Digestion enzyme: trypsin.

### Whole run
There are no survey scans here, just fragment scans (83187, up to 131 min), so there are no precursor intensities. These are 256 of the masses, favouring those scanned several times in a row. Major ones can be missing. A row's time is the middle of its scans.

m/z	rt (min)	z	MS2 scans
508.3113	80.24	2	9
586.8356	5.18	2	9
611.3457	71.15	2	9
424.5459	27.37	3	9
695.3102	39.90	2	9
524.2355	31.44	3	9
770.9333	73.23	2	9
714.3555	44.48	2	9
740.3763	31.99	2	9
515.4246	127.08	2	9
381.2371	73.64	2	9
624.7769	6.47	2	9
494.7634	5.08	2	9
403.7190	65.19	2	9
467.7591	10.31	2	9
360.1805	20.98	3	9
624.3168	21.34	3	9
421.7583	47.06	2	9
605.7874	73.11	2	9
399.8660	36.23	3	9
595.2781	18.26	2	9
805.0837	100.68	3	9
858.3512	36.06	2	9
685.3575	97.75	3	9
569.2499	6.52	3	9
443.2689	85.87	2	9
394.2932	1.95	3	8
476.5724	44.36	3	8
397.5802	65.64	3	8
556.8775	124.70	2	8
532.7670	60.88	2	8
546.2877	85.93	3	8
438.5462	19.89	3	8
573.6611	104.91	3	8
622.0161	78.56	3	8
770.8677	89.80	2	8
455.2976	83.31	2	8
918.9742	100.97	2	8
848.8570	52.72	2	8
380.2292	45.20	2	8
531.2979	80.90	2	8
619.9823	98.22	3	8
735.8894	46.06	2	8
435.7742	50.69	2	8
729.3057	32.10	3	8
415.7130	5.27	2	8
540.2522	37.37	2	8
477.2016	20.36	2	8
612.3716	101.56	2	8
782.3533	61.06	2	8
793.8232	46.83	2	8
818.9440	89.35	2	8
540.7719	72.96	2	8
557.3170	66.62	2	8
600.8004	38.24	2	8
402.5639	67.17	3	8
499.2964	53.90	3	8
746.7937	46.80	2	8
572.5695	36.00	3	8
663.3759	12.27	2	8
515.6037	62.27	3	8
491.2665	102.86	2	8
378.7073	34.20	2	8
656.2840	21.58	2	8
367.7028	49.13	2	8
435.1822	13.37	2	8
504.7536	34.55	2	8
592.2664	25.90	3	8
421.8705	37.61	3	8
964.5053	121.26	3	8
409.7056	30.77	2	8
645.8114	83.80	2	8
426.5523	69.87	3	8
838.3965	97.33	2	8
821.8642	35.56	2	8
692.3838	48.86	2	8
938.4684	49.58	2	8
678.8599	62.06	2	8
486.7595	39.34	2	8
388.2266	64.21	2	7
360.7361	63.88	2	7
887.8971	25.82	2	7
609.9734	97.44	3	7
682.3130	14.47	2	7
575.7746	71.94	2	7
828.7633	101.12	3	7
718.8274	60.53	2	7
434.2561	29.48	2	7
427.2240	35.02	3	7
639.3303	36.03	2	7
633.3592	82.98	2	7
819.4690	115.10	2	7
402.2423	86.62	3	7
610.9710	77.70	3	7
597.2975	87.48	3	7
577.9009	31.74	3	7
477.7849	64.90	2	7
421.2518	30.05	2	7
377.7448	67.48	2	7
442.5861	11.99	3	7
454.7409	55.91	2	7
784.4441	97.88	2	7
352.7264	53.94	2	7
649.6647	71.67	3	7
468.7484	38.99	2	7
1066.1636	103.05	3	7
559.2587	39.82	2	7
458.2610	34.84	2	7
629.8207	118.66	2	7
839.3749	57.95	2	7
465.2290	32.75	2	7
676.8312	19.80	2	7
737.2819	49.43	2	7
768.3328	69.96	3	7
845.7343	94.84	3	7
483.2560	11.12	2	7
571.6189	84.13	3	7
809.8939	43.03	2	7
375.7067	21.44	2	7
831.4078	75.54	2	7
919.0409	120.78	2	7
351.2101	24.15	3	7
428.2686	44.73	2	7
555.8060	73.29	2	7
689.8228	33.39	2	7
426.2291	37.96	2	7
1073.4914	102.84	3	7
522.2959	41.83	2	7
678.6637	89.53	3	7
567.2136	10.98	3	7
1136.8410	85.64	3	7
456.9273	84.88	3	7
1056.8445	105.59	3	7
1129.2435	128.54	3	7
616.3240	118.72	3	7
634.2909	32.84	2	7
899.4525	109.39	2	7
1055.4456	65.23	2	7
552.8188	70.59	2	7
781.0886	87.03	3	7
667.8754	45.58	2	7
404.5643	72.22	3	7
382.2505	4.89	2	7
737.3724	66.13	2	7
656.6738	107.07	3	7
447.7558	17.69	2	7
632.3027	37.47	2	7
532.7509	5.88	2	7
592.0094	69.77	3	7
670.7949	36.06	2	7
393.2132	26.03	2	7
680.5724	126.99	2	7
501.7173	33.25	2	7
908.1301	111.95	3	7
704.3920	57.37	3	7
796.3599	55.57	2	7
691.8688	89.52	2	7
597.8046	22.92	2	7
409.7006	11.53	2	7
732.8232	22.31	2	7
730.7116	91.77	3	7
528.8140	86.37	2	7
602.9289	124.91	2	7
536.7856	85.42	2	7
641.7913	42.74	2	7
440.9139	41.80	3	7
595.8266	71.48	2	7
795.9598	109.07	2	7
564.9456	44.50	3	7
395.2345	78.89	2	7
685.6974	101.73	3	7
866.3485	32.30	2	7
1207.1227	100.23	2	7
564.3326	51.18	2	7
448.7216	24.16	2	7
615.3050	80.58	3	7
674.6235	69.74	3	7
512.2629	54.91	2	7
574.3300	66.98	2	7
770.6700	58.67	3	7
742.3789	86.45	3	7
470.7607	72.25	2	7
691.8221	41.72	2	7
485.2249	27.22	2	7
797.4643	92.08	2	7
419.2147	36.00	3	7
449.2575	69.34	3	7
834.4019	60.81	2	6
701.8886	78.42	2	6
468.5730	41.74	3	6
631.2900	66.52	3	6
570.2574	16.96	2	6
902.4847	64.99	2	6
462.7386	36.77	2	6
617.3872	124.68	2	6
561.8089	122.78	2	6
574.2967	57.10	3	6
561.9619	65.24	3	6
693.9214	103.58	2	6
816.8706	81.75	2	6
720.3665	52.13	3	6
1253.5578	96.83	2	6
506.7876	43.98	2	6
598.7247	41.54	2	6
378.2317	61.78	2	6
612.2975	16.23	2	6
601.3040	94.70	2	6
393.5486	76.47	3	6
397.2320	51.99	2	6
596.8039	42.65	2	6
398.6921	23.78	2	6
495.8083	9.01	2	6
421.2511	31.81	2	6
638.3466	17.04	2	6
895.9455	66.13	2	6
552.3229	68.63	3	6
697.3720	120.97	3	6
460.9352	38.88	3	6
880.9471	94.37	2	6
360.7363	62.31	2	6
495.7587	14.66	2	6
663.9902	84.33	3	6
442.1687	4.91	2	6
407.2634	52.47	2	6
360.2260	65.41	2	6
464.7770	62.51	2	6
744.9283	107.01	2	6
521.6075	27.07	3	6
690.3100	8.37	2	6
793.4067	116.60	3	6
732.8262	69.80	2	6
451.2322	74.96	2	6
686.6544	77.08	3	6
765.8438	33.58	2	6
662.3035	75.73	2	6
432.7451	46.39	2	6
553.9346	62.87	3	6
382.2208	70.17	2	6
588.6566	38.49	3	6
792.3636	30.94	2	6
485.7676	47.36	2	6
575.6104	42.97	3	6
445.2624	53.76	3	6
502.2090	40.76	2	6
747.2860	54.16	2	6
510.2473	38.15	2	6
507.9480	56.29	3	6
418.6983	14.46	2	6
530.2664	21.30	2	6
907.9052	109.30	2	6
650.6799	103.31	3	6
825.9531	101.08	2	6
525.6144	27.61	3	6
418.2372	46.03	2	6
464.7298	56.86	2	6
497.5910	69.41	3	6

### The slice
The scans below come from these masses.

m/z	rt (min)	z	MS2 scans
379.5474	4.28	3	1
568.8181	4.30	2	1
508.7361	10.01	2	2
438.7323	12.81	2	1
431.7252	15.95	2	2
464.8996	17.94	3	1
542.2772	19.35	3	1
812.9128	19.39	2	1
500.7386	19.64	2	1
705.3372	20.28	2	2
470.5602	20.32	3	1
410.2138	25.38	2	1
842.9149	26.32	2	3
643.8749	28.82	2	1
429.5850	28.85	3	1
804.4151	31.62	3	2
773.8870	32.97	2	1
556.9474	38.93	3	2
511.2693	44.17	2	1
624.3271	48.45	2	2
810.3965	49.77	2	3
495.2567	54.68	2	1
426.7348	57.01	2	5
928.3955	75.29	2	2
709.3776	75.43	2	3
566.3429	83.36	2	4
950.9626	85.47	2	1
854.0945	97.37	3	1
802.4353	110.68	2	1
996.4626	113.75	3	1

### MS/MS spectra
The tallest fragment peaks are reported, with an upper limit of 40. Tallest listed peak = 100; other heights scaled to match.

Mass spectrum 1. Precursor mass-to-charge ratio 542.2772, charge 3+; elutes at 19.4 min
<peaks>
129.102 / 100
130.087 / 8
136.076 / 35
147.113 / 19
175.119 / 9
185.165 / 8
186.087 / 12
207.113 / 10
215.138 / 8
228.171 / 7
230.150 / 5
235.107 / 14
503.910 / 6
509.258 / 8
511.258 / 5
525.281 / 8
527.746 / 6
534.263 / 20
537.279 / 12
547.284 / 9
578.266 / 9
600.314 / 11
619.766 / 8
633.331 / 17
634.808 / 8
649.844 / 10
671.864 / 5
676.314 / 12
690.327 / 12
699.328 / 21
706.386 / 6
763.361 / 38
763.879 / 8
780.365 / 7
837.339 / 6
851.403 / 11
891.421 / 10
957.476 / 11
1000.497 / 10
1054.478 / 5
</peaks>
Labelled peaks:
mz,ion
129.102,y1-H2O
130.087,y1-NH3
136.076,imm(Y)
147.113,y1
228.171,b2
509.258,y12^3
527.746,y8^2
547.284,y4
578.266,y9^2
634.808,y10^2
690.327,y11-H2O^2
699.328,y11^2
763.361,y6
891.421,y7
1054.478,y8
Rank 1: VKELTYQSEEDRK (0.99)

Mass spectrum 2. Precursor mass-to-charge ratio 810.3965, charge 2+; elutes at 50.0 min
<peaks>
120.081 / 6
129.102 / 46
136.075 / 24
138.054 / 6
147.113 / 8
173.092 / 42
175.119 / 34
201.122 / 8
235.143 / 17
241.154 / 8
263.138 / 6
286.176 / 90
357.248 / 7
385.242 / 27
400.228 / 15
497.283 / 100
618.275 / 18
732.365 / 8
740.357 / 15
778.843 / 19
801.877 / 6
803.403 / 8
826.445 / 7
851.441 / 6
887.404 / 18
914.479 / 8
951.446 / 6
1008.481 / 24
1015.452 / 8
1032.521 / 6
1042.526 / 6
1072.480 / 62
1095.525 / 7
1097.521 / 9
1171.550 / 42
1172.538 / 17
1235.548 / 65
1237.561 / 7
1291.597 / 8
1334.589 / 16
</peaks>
Labelled peaks:
mz,ion
136.075,imm(Y)
173.092,b2
175.119,y1
235.143,internal VY-CO
263.138,internal VY
286.176,b3
357.248,a4
385.242,b4
400.228,y4
497.283,y5
618.275,y11^2
740.357,y7
801.877,parent-NH3^2
887.404,y8
1008.481,y10-CH4SO
1015.452,y9
1072.480,y10
1171.550,y11-CH4SO
1235.548,y11
1334.589,y12
Rank 1: TALVYGQM[Oxidation]NEPPGAR (0.99)

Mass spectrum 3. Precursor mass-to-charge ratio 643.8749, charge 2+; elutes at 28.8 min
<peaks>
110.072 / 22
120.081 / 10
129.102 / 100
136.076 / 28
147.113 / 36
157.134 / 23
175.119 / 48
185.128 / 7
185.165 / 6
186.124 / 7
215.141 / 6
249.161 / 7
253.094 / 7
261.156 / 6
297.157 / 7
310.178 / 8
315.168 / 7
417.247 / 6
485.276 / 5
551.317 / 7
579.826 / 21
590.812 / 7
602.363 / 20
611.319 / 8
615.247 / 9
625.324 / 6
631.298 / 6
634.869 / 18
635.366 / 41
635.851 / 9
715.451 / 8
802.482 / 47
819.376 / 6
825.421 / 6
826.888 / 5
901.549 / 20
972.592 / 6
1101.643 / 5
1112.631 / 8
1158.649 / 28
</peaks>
Labelled peaks:
mz,ion
175.119,y1
186.124,b2
297.157,b3-H2O
315.168,b3
417.247,y3
485.276,b5
551.317,y10^2
579.826,y11^2
602.363,y5
634.869,parent-H2O^2
635.366,parent-NH3^2
715.451,y6
802.482,y7
901.549,y8
972.592,y9
1101.643,y10
1112.631,b11
1158.649,y11
Rank 1: KGEAVSIGKLER (0.99)

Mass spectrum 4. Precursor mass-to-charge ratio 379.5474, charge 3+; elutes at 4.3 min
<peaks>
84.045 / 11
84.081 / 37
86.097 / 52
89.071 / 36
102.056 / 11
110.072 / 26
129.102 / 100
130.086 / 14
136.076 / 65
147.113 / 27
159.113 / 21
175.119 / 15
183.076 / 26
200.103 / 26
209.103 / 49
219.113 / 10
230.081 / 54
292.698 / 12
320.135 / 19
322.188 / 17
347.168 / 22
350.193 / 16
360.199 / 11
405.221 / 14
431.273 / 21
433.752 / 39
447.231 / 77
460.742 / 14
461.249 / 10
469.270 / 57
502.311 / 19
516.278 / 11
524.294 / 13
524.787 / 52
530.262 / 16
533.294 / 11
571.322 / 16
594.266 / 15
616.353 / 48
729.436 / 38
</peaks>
Labelled peaks:
mz,ion
84.045,imm(Q-NH3)
84.081,imm(K-NH3)
86.097,imm(L/I)
110.072,imm(H)
129.102,y1-H2O
130.086,y1-NH3
147.113,y1
183.076,b2-NH3
200.103,b2
322.188,internal AHI
431.273,y4
433.752,y8^2
469.270,y9^2
502.311,y5
524.787,y10-NH3^2
533.294,y10^2
616.353,y6
729.436,y7
Rank 1: AQAHINAGARK (0.99)

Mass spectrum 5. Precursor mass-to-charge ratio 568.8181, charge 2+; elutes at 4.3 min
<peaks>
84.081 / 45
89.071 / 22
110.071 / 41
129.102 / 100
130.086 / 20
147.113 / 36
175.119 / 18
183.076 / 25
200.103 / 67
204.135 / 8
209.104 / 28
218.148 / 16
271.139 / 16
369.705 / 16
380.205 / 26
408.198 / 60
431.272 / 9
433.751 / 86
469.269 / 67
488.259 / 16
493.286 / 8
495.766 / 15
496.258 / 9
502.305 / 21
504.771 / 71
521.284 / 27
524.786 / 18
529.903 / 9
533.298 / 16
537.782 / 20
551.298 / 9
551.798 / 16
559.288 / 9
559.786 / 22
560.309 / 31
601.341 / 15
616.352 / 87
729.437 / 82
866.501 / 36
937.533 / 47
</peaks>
The same neutral mass as scan 4, at another charge and at about the same time. The peaks in common include scan 4's y1, y4, y5, y6, y7, y8^2, y9^2 and y10^2.
Labelled peaks:
mz,ion
84.081,imm(K-NH3)
110.071,imm(H)
129.102,y1-H2O
130.086,y1-NH3
147.113,y1
183.076,b2-NH3
200.103,b2
209.104,internal AH
271.139,b3
380.205,a4
408.198,b4
431.272,y4
433.751,y8^2
469.269,y9^2
493.286,a5
495.766,b10^2
502.305,y5
521.284,b5
524.786,y10-NH3^2
533.298,y10^2
560.309,parent-NH3^2
616.352,y6
729.437,y7
866.501,y8
937.533,y9
Rank 1: AQAHINAGARK (0.99)

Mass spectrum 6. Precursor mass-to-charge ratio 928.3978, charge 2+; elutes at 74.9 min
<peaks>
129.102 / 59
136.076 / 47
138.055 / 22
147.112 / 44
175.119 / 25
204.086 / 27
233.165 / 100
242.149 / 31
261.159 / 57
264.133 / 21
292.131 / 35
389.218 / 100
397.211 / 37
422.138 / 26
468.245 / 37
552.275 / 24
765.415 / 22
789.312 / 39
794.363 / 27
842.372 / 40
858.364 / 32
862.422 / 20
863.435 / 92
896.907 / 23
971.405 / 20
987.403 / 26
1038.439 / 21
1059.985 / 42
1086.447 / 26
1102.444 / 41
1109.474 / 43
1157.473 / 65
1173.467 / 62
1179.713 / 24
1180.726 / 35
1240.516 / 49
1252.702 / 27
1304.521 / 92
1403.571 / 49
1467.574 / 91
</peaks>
Labelled peaks:
mz,ion
129.102,y1-H2O
136.076,imm(Y)
147.112,y1
233.165,a2
242.149,internal LQ
261.159,b2
264.133,internal QY-CO
292.131,internal QY
389.218,b3
397.211,y3
468.245,y4
552.275,b4
789.312,y14-H2O^2
794.363,y8-CH4SO
858.364,y8
987.403,y9
1038.439,b9-NH3
1102.444,y10
1109.474,y11-CH4SO
1173.467,y11
1240.516,y12-CH4SO
1304.521,y12
1403.571,y13-CH4SO
1467.574,y13
Rank 1: FLQYMADEGGM[Oxidation]EASYK (0.75) or FLQYM[Oxidation]ADEGGMEASYK (0.20)
The site of the modification is ambiguous.

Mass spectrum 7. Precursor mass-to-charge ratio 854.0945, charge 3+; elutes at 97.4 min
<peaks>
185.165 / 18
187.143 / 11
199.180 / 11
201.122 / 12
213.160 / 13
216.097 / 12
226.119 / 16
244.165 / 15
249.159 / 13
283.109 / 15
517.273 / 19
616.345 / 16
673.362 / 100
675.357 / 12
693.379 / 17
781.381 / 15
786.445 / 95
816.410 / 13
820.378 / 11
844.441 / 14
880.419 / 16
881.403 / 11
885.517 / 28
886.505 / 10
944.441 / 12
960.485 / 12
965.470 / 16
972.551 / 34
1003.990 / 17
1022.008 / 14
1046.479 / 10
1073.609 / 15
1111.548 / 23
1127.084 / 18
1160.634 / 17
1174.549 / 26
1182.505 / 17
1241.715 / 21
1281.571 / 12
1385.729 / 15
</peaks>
Labelled peaks:
mz,ion
185.165,internal VI-CO
213.160,internal VI
216.097,internal GAS
226.119,internal PGA
517.273,y4
616.345,y5
673.362,y6
693.379,y14^2
781.381,b6
786.445,y7
885.517,y8
944.441,b7
972.551,y9
1022.008,b19^2
1073.609,y10
1160.634,y11
1174.549,b9
1385.729,y14
Rank 1: YKDNIFYTEPGASTSVIGVNIDR at M+1 (0.98)

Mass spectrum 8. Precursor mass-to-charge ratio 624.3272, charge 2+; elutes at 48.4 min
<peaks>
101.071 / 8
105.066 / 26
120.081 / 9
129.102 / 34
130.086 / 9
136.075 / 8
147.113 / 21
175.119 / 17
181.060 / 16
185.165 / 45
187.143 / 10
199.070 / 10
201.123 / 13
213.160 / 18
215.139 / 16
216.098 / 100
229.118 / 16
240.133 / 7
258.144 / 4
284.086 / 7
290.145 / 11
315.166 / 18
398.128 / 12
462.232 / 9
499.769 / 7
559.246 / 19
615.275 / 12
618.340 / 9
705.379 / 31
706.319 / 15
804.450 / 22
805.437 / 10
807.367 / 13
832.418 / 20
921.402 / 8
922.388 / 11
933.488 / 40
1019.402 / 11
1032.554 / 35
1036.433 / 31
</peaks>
Labelled peaks:
mz,ion
101.071,imm(Q)
129.102,y1-H2O
130.086,y1-NH3
147.113,y1
199.070,b2-NH3
201.123,internal VE-CO
216.098,b2
229.118,internal VE
240.133,internal VSA-H2O
258.144,internal VSA
315.166,b3
618.340,y6
705.379,y7
804.450,y8
933.488,y9
1032.554,y10
Rank 1: SQVEVSATDAIK (0.99)

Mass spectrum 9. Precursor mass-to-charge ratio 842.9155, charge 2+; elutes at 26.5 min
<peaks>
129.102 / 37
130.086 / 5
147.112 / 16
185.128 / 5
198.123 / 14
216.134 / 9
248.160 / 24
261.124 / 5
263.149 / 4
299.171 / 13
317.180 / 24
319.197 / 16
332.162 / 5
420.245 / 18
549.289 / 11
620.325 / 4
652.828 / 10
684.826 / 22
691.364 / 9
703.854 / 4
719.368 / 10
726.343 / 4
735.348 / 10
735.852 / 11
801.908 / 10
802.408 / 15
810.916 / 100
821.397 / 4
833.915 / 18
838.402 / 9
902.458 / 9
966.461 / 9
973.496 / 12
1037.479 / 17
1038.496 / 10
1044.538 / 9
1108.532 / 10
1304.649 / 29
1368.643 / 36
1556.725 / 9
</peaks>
Labelled peaks:
mz,ion
129.102,y1-H2O
130.086,y1-NH3
147.112,y1
198.123,b2-H2O
216.134,b2
248.160,y2
261.124,internal PY
299.171,b3-H2O
317.180,b3
319.197,y3
332.162,internal PYA
420.245,y4
549.289,y5
620.325,y6
652.828,y13-CH4SO^2
684.826,y13^2
691.364,y7
719.368,b7
726.343,y14-H2O^2
735.348,y14^2
735.852,y14^2+i
810.916,parent-CH4SO^2
833.915,parent-H2O^2
838.402,y8
902.458,y9-CH4SO
966.461,y9
973.496,y10-CH4SO
1037.479,y10
1044.538,y11-CH4SO
1108.532,y11
1304.649,y13-CH4SO
1368.643,y13
1556.725,y15
Rank 1: KSTPYAAQM[Oxidation]AAETATK (0.99)

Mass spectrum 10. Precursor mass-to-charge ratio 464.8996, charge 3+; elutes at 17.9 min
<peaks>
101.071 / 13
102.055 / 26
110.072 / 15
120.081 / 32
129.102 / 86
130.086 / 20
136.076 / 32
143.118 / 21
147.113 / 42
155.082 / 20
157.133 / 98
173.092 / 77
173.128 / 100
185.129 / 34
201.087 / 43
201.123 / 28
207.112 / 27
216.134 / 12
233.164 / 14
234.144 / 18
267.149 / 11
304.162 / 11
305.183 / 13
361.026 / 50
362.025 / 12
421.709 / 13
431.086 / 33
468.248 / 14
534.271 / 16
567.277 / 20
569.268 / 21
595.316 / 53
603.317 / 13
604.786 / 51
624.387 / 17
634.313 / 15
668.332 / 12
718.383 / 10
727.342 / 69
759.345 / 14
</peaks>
Labelled peaks:
mz,ion
101.071,imm(Q)
129.102,y1-H2O
130.086,y1-NH3
136.076,imm(Y)
147.113,y1
157.133,a2
185.129,b2
421.709,y7-NH3^2
569.268,y9^2
603.317,y5
604.786,y10^2
Rank 1: AIAYDQQADRNK (0.90)

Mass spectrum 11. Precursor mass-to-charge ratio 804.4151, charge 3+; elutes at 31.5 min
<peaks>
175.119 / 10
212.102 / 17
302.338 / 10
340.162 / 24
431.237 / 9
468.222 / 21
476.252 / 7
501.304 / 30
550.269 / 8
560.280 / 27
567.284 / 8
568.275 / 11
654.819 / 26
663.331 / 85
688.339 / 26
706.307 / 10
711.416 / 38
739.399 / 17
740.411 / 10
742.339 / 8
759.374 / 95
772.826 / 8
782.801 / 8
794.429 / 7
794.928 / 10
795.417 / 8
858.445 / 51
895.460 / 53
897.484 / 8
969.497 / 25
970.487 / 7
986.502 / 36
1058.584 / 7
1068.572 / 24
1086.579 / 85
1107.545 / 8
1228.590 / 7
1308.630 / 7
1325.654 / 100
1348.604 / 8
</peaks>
Labelled peaks:
mz,ion
175.119,y1
212.102,internal PN
340.162,internal PNQ
431.237,y3
468.222,internal PNQQ
501.304,b5
560.280,y4
654.819,y11-NH3^2
663.331,y11^2
688.339,y5
759.374,y6
858.445,y7
969.497,b10-H2O
970.487,b10-NH3
986.502,y8
1058.584,a11
1068.572,b11-H2O
1086.579,b11
1308.630,y11-NH3
1325.654,y11
Rank 1: KVTTAPSQSSVPNQQVAQEQQR (0.90)

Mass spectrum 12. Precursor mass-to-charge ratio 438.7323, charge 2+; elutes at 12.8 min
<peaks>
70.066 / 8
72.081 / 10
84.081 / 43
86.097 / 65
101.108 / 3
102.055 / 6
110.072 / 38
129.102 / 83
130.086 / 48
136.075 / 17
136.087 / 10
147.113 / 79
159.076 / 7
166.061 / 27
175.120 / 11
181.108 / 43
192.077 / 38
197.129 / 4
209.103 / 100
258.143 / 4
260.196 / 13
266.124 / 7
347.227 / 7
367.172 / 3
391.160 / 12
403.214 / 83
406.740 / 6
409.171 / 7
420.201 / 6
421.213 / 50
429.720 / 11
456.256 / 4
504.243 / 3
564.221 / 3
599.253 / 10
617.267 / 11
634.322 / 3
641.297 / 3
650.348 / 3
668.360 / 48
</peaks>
Labelled peaks:
mz,ion
84.081,imm(K-NH3)
86.097,imm(L/I)
101.108,imm(K)
110.072,imm(H)
129.102,y1-H2O
130.086,y1-NH3
136.075,imm(Y)
147.113,y1
159.076,internal GT
181.108,a2
209.103,b2
260.196,y2
266.124,b3
347.227,y3
367.172,b4
403.214,y7^2
409.171,internal GTYS
599.253,b6-H2O
617.267,b6
650.348,y6-H2O
668.360,y6
Rank 1: AHGTYSIK (0.99)

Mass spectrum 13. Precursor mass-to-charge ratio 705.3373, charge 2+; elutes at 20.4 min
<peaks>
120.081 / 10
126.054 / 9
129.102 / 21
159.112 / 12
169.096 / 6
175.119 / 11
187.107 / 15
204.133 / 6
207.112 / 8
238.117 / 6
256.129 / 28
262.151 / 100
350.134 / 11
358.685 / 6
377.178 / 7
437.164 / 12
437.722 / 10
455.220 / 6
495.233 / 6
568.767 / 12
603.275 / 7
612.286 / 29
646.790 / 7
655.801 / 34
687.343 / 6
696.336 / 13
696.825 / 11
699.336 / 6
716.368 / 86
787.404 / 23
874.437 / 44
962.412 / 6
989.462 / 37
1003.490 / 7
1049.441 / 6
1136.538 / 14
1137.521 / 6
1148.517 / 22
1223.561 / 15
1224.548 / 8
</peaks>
Labelled peaks:
mz,ion
120.081,imm(F)
159.112,a2
169.096,b2-H2O
175.119,y1
187.107,b2
256.129,b3-H2O
262.151,y2
350.134,internal SFD
358.685,y6^2
377.178,y3
437.164,internal SSFD
437.722,y8^2
495.233,y9^2
568.767,y10^2
603.275,y11-H2O^2
612.286,y11^2
646.790,y12-H2O^2
655.801,y12^2
696.336,parent-H2O^2
696.825,parent-NH3^2
699.336,y6-NH3
716.368,y6
787.404,y7
874.437,y8
989.462,y9
1136.538,y10
1148.517,b11
1223.561,y11
Rank 1: VSSFDSAPNKDSR (0.99)

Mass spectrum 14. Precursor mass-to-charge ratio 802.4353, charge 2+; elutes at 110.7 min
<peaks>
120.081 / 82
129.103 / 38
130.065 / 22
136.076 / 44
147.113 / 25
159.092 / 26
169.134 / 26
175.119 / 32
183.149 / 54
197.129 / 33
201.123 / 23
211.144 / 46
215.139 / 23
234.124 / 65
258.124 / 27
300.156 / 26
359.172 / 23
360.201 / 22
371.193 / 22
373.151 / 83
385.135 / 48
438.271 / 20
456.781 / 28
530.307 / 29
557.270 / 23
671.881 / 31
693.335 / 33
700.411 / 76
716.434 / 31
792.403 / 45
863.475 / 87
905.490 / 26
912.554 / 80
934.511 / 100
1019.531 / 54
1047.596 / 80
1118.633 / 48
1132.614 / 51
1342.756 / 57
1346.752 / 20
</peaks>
Labelled peaks:
mz,ion
136.076,imm(Y)
159.092,imm(W)
175.119,y1
258.124,b2
300.156,internal DLA
360.201,y4
373.151,b3
530.307,y6
557.270,b5
700.411,y8
863.475,y9
934.511,y10
1047.596,y11
1118.633,y12
1346.752,y14
Rank 1: AWDLALAYGLGIGGAR (0.99)

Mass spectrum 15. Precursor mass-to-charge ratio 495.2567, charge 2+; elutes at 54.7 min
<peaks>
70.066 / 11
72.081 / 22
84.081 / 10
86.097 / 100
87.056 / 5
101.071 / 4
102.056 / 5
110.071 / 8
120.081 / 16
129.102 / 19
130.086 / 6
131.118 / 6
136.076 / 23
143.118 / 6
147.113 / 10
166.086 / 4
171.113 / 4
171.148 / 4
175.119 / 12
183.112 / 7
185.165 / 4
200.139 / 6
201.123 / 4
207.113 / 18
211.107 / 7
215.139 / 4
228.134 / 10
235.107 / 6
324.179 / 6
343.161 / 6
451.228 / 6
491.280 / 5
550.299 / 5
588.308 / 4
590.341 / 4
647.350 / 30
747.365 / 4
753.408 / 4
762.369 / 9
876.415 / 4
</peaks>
Labelled peaks:
mz,ion
70.066,imm(P)
72.081,imm(V)
86.097,imm(L/I)
87.056,imm(N)
102.056,imm(E)
120.081,imm(F)
175.119,y1
200.139,a2
211.107,b2-NH3
228.134,b2
324.179,y5^2
343.161,b3
451.228,y3
550.299,y4
647.350,y5
762.369,y6
876.415,y7
Rank 1: LNDPVFER (0.99)

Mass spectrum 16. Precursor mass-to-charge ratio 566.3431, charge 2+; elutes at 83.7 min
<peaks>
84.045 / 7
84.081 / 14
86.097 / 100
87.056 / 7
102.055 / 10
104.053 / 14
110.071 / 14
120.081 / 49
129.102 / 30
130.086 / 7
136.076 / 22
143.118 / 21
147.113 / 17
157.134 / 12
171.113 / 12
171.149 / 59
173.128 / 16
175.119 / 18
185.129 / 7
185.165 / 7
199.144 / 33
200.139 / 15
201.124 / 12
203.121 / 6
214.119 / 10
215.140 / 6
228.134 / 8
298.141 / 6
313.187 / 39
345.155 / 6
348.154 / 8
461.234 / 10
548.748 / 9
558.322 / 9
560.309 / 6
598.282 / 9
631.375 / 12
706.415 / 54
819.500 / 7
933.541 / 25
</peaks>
Labelled peaks:
mz,ion
84.081,imm(K-NH3)
86.097,imm(L/I)
87.056,imm(N)
129.102,y1-H2O
130.086,y1-NH3
136.076,imm(Y)
147.113,y1
171.149,a2
199.144,b2
200.139,internal NI-CO
214.119,internal VN
228.134,internal NI
313.187,b3
348.154,internal PSY
560.309,internal PSYLV
706.415,y6
819.500,y7
933.541,y8
Rank 1: VVNIPSYLVK (0.90)

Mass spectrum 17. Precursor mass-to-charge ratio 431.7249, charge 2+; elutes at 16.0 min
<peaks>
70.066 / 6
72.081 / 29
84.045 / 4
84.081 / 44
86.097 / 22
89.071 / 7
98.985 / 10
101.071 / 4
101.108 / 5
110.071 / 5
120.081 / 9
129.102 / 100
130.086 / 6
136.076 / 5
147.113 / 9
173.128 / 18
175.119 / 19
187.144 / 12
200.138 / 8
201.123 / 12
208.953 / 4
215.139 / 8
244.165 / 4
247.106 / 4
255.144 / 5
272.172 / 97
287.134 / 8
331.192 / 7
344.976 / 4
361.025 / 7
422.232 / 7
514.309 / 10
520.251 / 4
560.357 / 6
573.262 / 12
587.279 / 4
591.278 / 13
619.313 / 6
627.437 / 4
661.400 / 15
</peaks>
Labelled peaks:
mz,ion
70.066,imm(P)
84.045,imm(E-H2O)
84.081,imm(K-NH3)
101.108,a1
120.081,imm(F)
175.119,y1
255.144,y2-NH3
272.172,y2
287.134,b5-H2O^2
573.262,b5-H2O
587.279,y5
591.278,b5
Rank 1: KFAEDPR (0.45) or other (0.55)

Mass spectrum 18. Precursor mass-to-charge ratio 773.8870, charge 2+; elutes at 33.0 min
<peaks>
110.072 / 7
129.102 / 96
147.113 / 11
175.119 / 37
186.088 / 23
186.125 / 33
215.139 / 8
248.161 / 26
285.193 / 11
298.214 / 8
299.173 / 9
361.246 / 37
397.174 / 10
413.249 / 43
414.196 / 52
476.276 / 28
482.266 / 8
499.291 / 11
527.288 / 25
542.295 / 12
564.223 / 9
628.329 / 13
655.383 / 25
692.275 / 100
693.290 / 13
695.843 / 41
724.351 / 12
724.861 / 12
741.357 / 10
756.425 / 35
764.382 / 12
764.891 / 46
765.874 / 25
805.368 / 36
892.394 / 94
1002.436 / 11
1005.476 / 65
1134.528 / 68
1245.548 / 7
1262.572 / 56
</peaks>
Labelled peaks:
mz,ion
129.102,a2
175.119,y1
186.088,internal AN
186.125,internal GK
285.193,b3
413.249,b4
499.291,internal KQEL
542.295,b5
564.223,y4
655.383,b6
692.275,y6
695.843,y12^2
724.351,y13^2
764.891,parent-H2O^2
805.368,y7
892.394,y8
1005.476,y9
1134.528,y10
1245.548,y11-NH3
1262.572,y11
Rank 1: VGKQELSIGANC[Carbamidomethyl]DR (0.99)

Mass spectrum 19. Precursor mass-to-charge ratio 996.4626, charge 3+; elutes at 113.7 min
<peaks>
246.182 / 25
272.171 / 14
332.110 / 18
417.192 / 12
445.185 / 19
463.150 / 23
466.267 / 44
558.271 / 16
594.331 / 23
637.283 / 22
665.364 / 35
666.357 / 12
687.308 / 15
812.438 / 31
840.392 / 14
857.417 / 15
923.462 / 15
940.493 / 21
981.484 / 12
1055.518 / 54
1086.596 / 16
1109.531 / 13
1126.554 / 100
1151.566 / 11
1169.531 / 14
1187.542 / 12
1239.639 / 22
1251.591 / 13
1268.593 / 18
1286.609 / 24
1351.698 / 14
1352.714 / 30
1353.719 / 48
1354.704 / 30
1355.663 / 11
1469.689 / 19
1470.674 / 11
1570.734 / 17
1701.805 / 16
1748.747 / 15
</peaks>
Labelled peaks:
mz,ion
246.182,y2
332.110,internal TDD
417.192,a4
445.185,b4
463.150,internal MTDD
466.267,y4
558.271,b5
594.331,y5
665.364,y6
687.308,b6
812.438,y7
840.392,b8-NH3
857.417,b8
923.462,y8-NH3
940.493,y8
1055.518,y9
1109.531,y10-NH3
1126.554,y10
1169.531,b11-H2O
1187.542,b11
1239.639,y11
1268.593,b12-H2O
1286.609,b12
1469.689,y13
1570.734,y14
1701.805,y15
1748.747,b16
Rank 1: NSGWLEGLNDTVMTDDIADQFAQGYVK (0.99)

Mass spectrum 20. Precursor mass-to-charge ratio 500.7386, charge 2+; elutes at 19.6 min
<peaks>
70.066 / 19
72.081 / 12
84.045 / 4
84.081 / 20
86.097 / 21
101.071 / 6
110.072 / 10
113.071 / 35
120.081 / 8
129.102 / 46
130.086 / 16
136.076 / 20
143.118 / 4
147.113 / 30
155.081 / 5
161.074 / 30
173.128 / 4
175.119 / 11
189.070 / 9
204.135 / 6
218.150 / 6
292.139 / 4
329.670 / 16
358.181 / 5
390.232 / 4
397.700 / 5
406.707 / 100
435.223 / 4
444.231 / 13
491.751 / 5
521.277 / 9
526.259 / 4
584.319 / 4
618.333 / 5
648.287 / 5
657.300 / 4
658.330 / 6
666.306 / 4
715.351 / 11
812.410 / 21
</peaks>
Labelled peaks:
mz,ion
70.066,imm(P)
72.081,imm(V)
84.081,imm(K-NH3)
110.072,imm(H)
129.102,y1-H2O
130.086,y1-NH3
147.113,y1
155.081,internal PG
161.074,a2
189.070,b2
292.139,internal PGH
329.670,y6^2
358.181,y7^2
390.232,y4
397.700,y8-H2O^2
406.707,y8^2
521.277,y5
658.330,y6
715.351,y7
812.410,y8
Rank 1: GMPGHMGSVK (0.99)

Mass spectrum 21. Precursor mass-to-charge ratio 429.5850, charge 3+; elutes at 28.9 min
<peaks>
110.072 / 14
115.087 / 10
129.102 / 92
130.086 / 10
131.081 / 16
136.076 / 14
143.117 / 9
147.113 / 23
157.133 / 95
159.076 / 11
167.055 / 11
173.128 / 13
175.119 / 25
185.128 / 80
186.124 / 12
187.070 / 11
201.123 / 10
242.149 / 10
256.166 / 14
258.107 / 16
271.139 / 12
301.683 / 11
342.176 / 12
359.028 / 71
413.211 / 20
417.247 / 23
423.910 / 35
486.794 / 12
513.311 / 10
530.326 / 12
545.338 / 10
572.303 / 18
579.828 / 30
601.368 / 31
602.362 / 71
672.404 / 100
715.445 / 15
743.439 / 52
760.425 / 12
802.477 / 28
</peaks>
Same neutral mass as scan 3, at another charge and at about the same time. Recurring here: scan 3's b2, y1, y3, y5, y6, y7 and y11^2.
Labelled peaks:
mz,ion
175.119,y1
186.124,b2
258.107,internal GEA
301.683,y5^2
417.247,y3
423.910,parent-NH3^3
486.794,y9^2
545.338,y4
572.303,b6
579.828,y11^2
602.362,y5
715.445,y6
802.477,y7
Rank 1: KGEAVSIGKLER (0.99)

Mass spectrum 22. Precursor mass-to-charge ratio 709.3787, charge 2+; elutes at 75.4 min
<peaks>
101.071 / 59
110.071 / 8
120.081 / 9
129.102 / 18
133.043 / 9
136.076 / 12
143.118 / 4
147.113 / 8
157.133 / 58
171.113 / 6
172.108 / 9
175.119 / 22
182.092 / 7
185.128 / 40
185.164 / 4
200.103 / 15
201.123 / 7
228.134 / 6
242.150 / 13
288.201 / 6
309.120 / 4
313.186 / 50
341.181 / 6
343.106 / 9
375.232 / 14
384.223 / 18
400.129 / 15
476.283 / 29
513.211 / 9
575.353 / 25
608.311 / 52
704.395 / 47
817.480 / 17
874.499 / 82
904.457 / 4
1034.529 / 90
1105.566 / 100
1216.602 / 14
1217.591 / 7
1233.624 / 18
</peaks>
Labelled peaks:
mz,ion
101.071,imm(Q)
133.043,imm(C(cam))
143.118,internal GL-CO
157.133,a2
171.113,internal GL
172.108,internal QA-CO
175.119,y1
185.128,b2
200.103,internal QA
201.123,internal VT
242.150,internal LQ
288.201,y2
313.186,b3
375.232,y3
384.223,b4
476.283,y4
575.353,y5
608.311,y11-H2O^2
704.395,y6
817.480,y7
874.499,y8
1034.529,y9
1105.566,y10
1216.602,y11-NH3
1233.624,y11
Rank 1: ALQAC[Carbamidomethyl]GLEVTSIR (0.99)

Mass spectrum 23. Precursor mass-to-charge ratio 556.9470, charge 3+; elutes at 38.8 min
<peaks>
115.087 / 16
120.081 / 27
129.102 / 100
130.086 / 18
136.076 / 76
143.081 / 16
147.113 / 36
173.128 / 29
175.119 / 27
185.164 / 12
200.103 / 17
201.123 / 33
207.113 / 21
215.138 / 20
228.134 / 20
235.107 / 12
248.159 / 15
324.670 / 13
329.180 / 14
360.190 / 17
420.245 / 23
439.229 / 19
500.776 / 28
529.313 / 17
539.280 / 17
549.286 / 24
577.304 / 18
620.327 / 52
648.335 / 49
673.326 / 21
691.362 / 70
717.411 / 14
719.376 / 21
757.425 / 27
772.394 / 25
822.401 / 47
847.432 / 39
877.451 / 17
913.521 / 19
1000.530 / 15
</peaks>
Against scan 9, the neutral mass is about 16.00 Da lighter. Shared peaks include scan 9's b7, y1, y2, y4, y5, y6 and y7. Moved by the same mass: scan 9's y8 to 822.401.
Labelled peaks:
mz,ion
115.087,internal AA-CO
129.102,y1-H2O
130.086,y1-NH3
136.076,imm(Y)
143.081,internal AA
147.113,y1
200.103,internal AQ
207.113,internal YA-CO
235.107,internal YA
248.159,y2
324.670,b6^2
360.190,b7^2
420.245,y4
549.286,y5
577.304,b5
620.327,y6
648.335,b6
691.362,y7
719.376,b7
822.401,y8
847.432,b8
Rank 1: KSTPYAAQMAAETATK (0.99)

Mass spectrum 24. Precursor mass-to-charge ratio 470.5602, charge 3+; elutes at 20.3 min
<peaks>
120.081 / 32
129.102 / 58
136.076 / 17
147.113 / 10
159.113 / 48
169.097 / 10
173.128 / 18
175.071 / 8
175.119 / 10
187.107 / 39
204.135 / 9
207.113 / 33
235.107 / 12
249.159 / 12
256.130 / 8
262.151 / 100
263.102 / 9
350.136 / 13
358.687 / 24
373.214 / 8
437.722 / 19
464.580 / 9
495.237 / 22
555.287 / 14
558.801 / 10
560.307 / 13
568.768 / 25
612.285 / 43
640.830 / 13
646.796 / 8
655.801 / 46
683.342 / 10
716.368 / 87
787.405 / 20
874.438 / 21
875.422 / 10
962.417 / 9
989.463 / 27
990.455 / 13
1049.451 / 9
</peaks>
Same neutral mass as scan 13, at another charge and at about the same time. The peaks in common include scan 13's y7, y8, y8^2, y9, y9^2, y10^2, y11^2 and y12^2.
Labelled peaks:
mz,ion
120.081,imm(F)
159.113,a2
169.097,b2-H2O
175.071,internal SS
175.119,y1
187.107,b2
207.113,internal SF-CO
235.107,internal SF
256.130,b3-H2O
262.151,y2
263.102,internal FD
350.136,internal SFD
358.687,y6^2
437.722,y8^2
495.237,y9^2
568.768,y10^2
612.285,y11^2
646.796,y12-H2O^2
655.801,y12^2
716.368,y6
787.405,y7
874.438,y8
989.463,y9
Rank 1: VSSFDSAPNKDSR (0.99)

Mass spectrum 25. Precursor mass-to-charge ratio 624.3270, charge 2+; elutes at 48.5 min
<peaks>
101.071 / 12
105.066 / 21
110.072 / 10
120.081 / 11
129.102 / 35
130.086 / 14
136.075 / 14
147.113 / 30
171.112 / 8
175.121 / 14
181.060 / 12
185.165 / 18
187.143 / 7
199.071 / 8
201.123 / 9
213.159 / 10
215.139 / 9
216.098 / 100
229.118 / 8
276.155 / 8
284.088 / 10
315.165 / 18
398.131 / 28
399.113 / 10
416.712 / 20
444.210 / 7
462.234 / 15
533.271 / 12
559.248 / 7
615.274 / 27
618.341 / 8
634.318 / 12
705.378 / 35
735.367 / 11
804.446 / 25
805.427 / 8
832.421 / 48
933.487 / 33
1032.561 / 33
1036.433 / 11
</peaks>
Same precursor as scan 8 and at about the same time. Shared peaks include that scan's b2, b3, y1, y6, y7, y8, y9 and y10.
Labelled peaks:
mz,ion
101.071,imm(Q)
129.102,y1-H2O
130.086,y1-NH3
147.113,y1
199.071,b2-NH3
201.123,internal VE-CO
216.098,b2
229.118,internal VE
315.165,b3
444.210,b4
618.341,y6
705.378,y7
804.446,y8
933.487,y9
1032.561,y10
Rank 1: SQVEVSATDAIK (0.99)

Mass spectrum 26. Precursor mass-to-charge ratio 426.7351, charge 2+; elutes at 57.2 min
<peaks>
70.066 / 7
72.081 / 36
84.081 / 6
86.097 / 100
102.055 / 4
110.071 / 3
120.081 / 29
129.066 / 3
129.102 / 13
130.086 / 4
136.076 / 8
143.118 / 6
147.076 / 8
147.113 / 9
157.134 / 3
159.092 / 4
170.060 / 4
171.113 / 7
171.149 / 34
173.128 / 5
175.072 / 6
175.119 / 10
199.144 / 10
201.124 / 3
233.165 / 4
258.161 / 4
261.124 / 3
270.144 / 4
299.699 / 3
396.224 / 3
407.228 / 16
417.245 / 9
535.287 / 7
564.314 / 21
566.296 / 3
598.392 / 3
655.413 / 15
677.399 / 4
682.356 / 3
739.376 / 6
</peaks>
Labelled peaks:
mz,ion
84.081,imm(K-NH3)
86.097,imm(L/I)
120.081,imm(F)
129.102,y1-H2O
130.086,y1-NH3
143.118,a2
147.113,y1
171.113,b2
535.287,y5
682.356,y6
Rank 1: GLFGM[Oxidation]ALK (0.35) or other (0.65)

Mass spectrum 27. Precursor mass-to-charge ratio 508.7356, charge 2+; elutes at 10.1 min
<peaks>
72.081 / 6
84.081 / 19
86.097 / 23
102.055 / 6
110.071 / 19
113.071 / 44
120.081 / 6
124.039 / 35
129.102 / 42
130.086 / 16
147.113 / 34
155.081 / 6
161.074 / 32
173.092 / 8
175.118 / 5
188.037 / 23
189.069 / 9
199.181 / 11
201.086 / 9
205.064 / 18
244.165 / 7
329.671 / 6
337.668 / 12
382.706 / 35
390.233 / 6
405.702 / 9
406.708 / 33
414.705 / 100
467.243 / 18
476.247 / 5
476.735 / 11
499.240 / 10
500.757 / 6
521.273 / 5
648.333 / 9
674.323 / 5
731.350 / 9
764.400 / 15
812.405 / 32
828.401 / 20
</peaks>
Compared with scan 20, the neutral mass is about 15.99 Da heavier. The peaks in common include scan 20's b2, y1 and y4. Moved by the same mass, divided by the ion's charge: scan 20's y6 to 674.323, y6^2 to 337.668, y7 to 731.350, y8 to 828.401, y8^2 to 414.705.
Labelled peaks:
mz,ion
72.081,imm(V)
84.081,imm(K-NH3)
110.071,imm(H)
129.102,y1-H2O
130.086,y1-NH3
147.113,y1
161.074,a2
189.069,b2
337.668,y6^2
382.706,y8-CH4SO^2
390.233,y4
405.702,y8-H2O^2
414.705,y8^2
476.735,parent-CH4SO^2
674.323,y6
731.350,y7
764.400,y8-CH4SO
828.401,y8
Rank 1: GMPGHM[Oxidation]GSVK (0.85) or GM[Oxidation]PGHMGSVK (0.10)
The site of the modification is ambiguous.

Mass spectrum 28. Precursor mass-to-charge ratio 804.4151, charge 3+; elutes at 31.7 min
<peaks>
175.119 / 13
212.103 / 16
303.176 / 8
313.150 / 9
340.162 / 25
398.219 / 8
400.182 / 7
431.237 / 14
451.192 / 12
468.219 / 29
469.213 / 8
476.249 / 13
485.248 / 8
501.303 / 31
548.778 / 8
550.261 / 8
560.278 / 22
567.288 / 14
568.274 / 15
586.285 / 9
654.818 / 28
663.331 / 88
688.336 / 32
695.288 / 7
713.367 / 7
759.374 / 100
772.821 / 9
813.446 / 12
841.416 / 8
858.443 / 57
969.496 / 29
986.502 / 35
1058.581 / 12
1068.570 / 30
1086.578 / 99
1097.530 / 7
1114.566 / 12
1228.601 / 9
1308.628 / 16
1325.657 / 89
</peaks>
The same precursor as scan 11 and at about the same time. Recurring here: that scan's y3, y4, y5, y6, y7, y8, y11 and y11^2.
Labelled peaks:
mz,ion
175.119,y1
212.103,internal PN
303.176,y2
313.150,internal PSQ
340.162,internal PNQ
398.219,b8-H2O^2
400.182,internal PSQS
431.237,y3
468.219,internal PNQQ
485.248,b10-H2O^2
501.303,b5
548.778,y9-H2O^2
560.278,y4
567.288,internal PNQQV
586.285,internal PSQSSV
654.818,y11-NH3^2
663.331,y11^2
688.336,y5
713.367,b14^2
759.374,y6
813.446,b8
841.416,y7-NH3
858.443,y7
969.496,b10-H2O
986.502,y8
1058.581,a11
1068.570,b11-H2O
1086.578,b11
1097.530,y9-NH3
1114.566,y9
1228.601,y10
1308.628,y11-NH3
1325.657,y11
Rank 1: KVTTAPSQSSVPNQQVAQEQQR (0.99)

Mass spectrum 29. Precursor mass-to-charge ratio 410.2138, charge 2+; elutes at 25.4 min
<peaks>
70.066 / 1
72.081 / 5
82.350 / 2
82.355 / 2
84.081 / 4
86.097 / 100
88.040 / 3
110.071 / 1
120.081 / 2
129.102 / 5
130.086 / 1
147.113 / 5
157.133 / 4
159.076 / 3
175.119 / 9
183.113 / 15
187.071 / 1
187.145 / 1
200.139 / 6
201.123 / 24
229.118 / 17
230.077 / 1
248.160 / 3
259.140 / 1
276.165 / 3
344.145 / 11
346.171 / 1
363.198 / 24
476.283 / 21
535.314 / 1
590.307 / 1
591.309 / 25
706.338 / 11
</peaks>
Labelled peaks:
mz,ion
86.097,imm(L/I)
88.040,imm(D)
175.119,y1
201.123,a2
229.118,b2
259.140,y2-NH3
276.165,y2
344.145,b3
346.171,y3-NH3
363.198,y3
476.283,y4
591.309,y5
706.338,y6
Rank 1: LDDISTR (0.99)

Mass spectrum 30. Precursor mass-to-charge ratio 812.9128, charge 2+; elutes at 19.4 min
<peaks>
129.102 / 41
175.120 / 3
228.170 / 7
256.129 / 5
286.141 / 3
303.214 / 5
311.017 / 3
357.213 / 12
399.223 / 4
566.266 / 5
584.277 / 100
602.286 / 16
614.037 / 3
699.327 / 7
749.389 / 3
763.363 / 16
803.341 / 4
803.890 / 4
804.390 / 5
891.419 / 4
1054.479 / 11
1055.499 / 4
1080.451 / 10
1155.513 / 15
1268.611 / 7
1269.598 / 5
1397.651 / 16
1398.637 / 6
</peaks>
Same neutral mass as scan 1, in a different charge state and at about the same time. Shared peaks include scan 1's b2, y6, y7, y8 and y11^2.
Labelled peaks:
mz,ion
129.102,y1-H2O
228.170,b2
303.214,y2
357.213,b3
699.327,y11^2
763.363,y6
804.390,parent-NH3^2
891.419,y7
1054.479,y8
1155.513,y9
1268.611,y10
1397.651,y11
Rank 1: VKELTYQSEEDRK (0.99)

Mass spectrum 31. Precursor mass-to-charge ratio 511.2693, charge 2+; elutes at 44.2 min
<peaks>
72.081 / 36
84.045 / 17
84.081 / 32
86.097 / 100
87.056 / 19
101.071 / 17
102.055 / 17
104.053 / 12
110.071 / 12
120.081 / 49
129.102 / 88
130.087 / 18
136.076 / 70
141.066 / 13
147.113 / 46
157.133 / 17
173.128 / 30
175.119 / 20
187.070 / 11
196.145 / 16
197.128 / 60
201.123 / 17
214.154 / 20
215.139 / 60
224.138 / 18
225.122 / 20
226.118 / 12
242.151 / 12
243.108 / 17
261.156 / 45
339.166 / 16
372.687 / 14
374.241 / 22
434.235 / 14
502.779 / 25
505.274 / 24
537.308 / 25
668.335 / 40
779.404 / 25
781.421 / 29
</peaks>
Labelled peaks:
mz,ion
84.045,imm(E-H2O)
84.081,imm(K-NH3)
86.097,imm(L/I)
87.056,imm(N)
101.071,imm(Q)
102.055,a1
129.102,y1-H2O
130.087,y1-NH3
136.076,imm(Y)
147.113,y1
215.139,a2
225.122,b2-H2O
243.108,internal NQ
261.156,y2
339.166,b3-H2O
374.241,y3
537.308,y4
779.404,y6
Rank 1: ELNQYLNK (0.90)
Apparently also in the isolation window: QLIYATTGR/2 at m/z 511.79, with y1 175.119, b2 242.151, y4 434.235, y5 505.274, y6 668.335, y7 781.421

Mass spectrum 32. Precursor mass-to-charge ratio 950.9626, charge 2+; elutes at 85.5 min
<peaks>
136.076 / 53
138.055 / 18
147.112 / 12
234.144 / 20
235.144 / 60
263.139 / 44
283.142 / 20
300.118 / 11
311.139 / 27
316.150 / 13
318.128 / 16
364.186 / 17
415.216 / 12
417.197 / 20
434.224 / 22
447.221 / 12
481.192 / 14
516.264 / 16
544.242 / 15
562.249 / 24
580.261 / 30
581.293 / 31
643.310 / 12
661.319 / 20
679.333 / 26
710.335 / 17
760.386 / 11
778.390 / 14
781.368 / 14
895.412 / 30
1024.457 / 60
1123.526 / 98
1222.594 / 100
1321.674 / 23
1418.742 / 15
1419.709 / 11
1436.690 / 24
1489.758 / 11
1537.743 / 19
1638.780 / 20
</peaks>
Labelled peaks:
mz,ion
136.076,imm(Y)
147.112,y1
234.144,y2
235.144,a2
263.139,b2
300.118,internal TTD-H2O
316.150,internal TDV
318.128,internal TTD
364.186,b3
415.216,internal TDVV
417.197,y4-NH3
434.224,y4
447.221,b4-H2O
481.192,internal YTTD
562.249,b5-H2O
580.261,b5
581.293,y5
661.319,b6-H2O
679.333,b6
710.335,y6
760.386,b7-H2O
778.390,b7
781.368,y7
895.412,y8
1024.457,y9
1123.526,y10
1222.594,y11
1321.674,y12
1436.690,y13
1537.743,y14
1638.780,y15
Rank 1: VYTTDVVVENAEFAESK (0.99)

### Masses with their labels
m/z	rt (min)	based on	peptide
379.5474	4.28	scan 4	AQAHINAGARK
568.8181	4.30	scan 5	AQAHINAGARK
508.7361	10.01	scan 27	GMPGHM[Oxidation]GSVK (site uncertain)
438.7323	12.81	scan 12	AHGTYSIK
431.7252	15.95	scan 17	KFAEDPR (only a guess)
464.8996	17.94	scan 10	AIAYDQQADRNK
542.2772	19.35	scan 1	VKELTYQSEEDRK
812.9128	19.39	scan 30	VKELTYQSEEDRK
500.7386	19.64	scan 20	GMPGHMGSVK
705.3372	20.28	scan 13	VSSFDSAPNKDSR
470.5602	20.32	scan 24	VSSFDSAPNKDSR
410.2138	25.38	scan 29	LDDISTR
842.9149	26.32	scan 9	KSTPYAAQM[Oxidation]AAETATK
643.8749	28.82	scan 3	KGEAVSIGKLER
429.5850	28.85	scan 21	KGEAVSIGKLER
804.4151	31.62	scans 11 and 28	KVTTAPSQSSVPNQQVAQEQQR
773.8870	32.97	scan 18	VGKQELSIGANC[Carbamidomethyl]DR
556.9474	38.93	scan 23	KSTPYAAQMAAETATK
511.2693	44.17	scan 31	ELNQYLNK
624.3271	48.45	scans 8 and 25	SQVEVSATDAIK
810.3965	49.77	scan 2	TALVYGQM[Oxidation]NEPPGAR
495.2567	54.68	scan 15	LNDPVFER
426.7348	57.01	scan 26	GLFGM[Oxidation]ALK (only a guess)
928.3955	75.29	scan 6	FLQYMADEGGM[Oxidation]EASYK (site uncertain)
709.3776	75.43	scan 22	ALQAC[Carbamidomethyl]GLEVTSIR
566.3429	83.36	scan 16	VVNIPSYLVK
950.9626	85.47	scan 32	VYTTDVVVENAEFAESK
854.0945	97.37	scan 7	YKDNIFYTEPGASTSVIGVNIDR at M+1
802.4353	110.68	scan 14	AWDLALAYGLGIGGAR
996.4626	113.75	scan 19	NSGWLEGLNDTVMTDDIADQFAQGYVK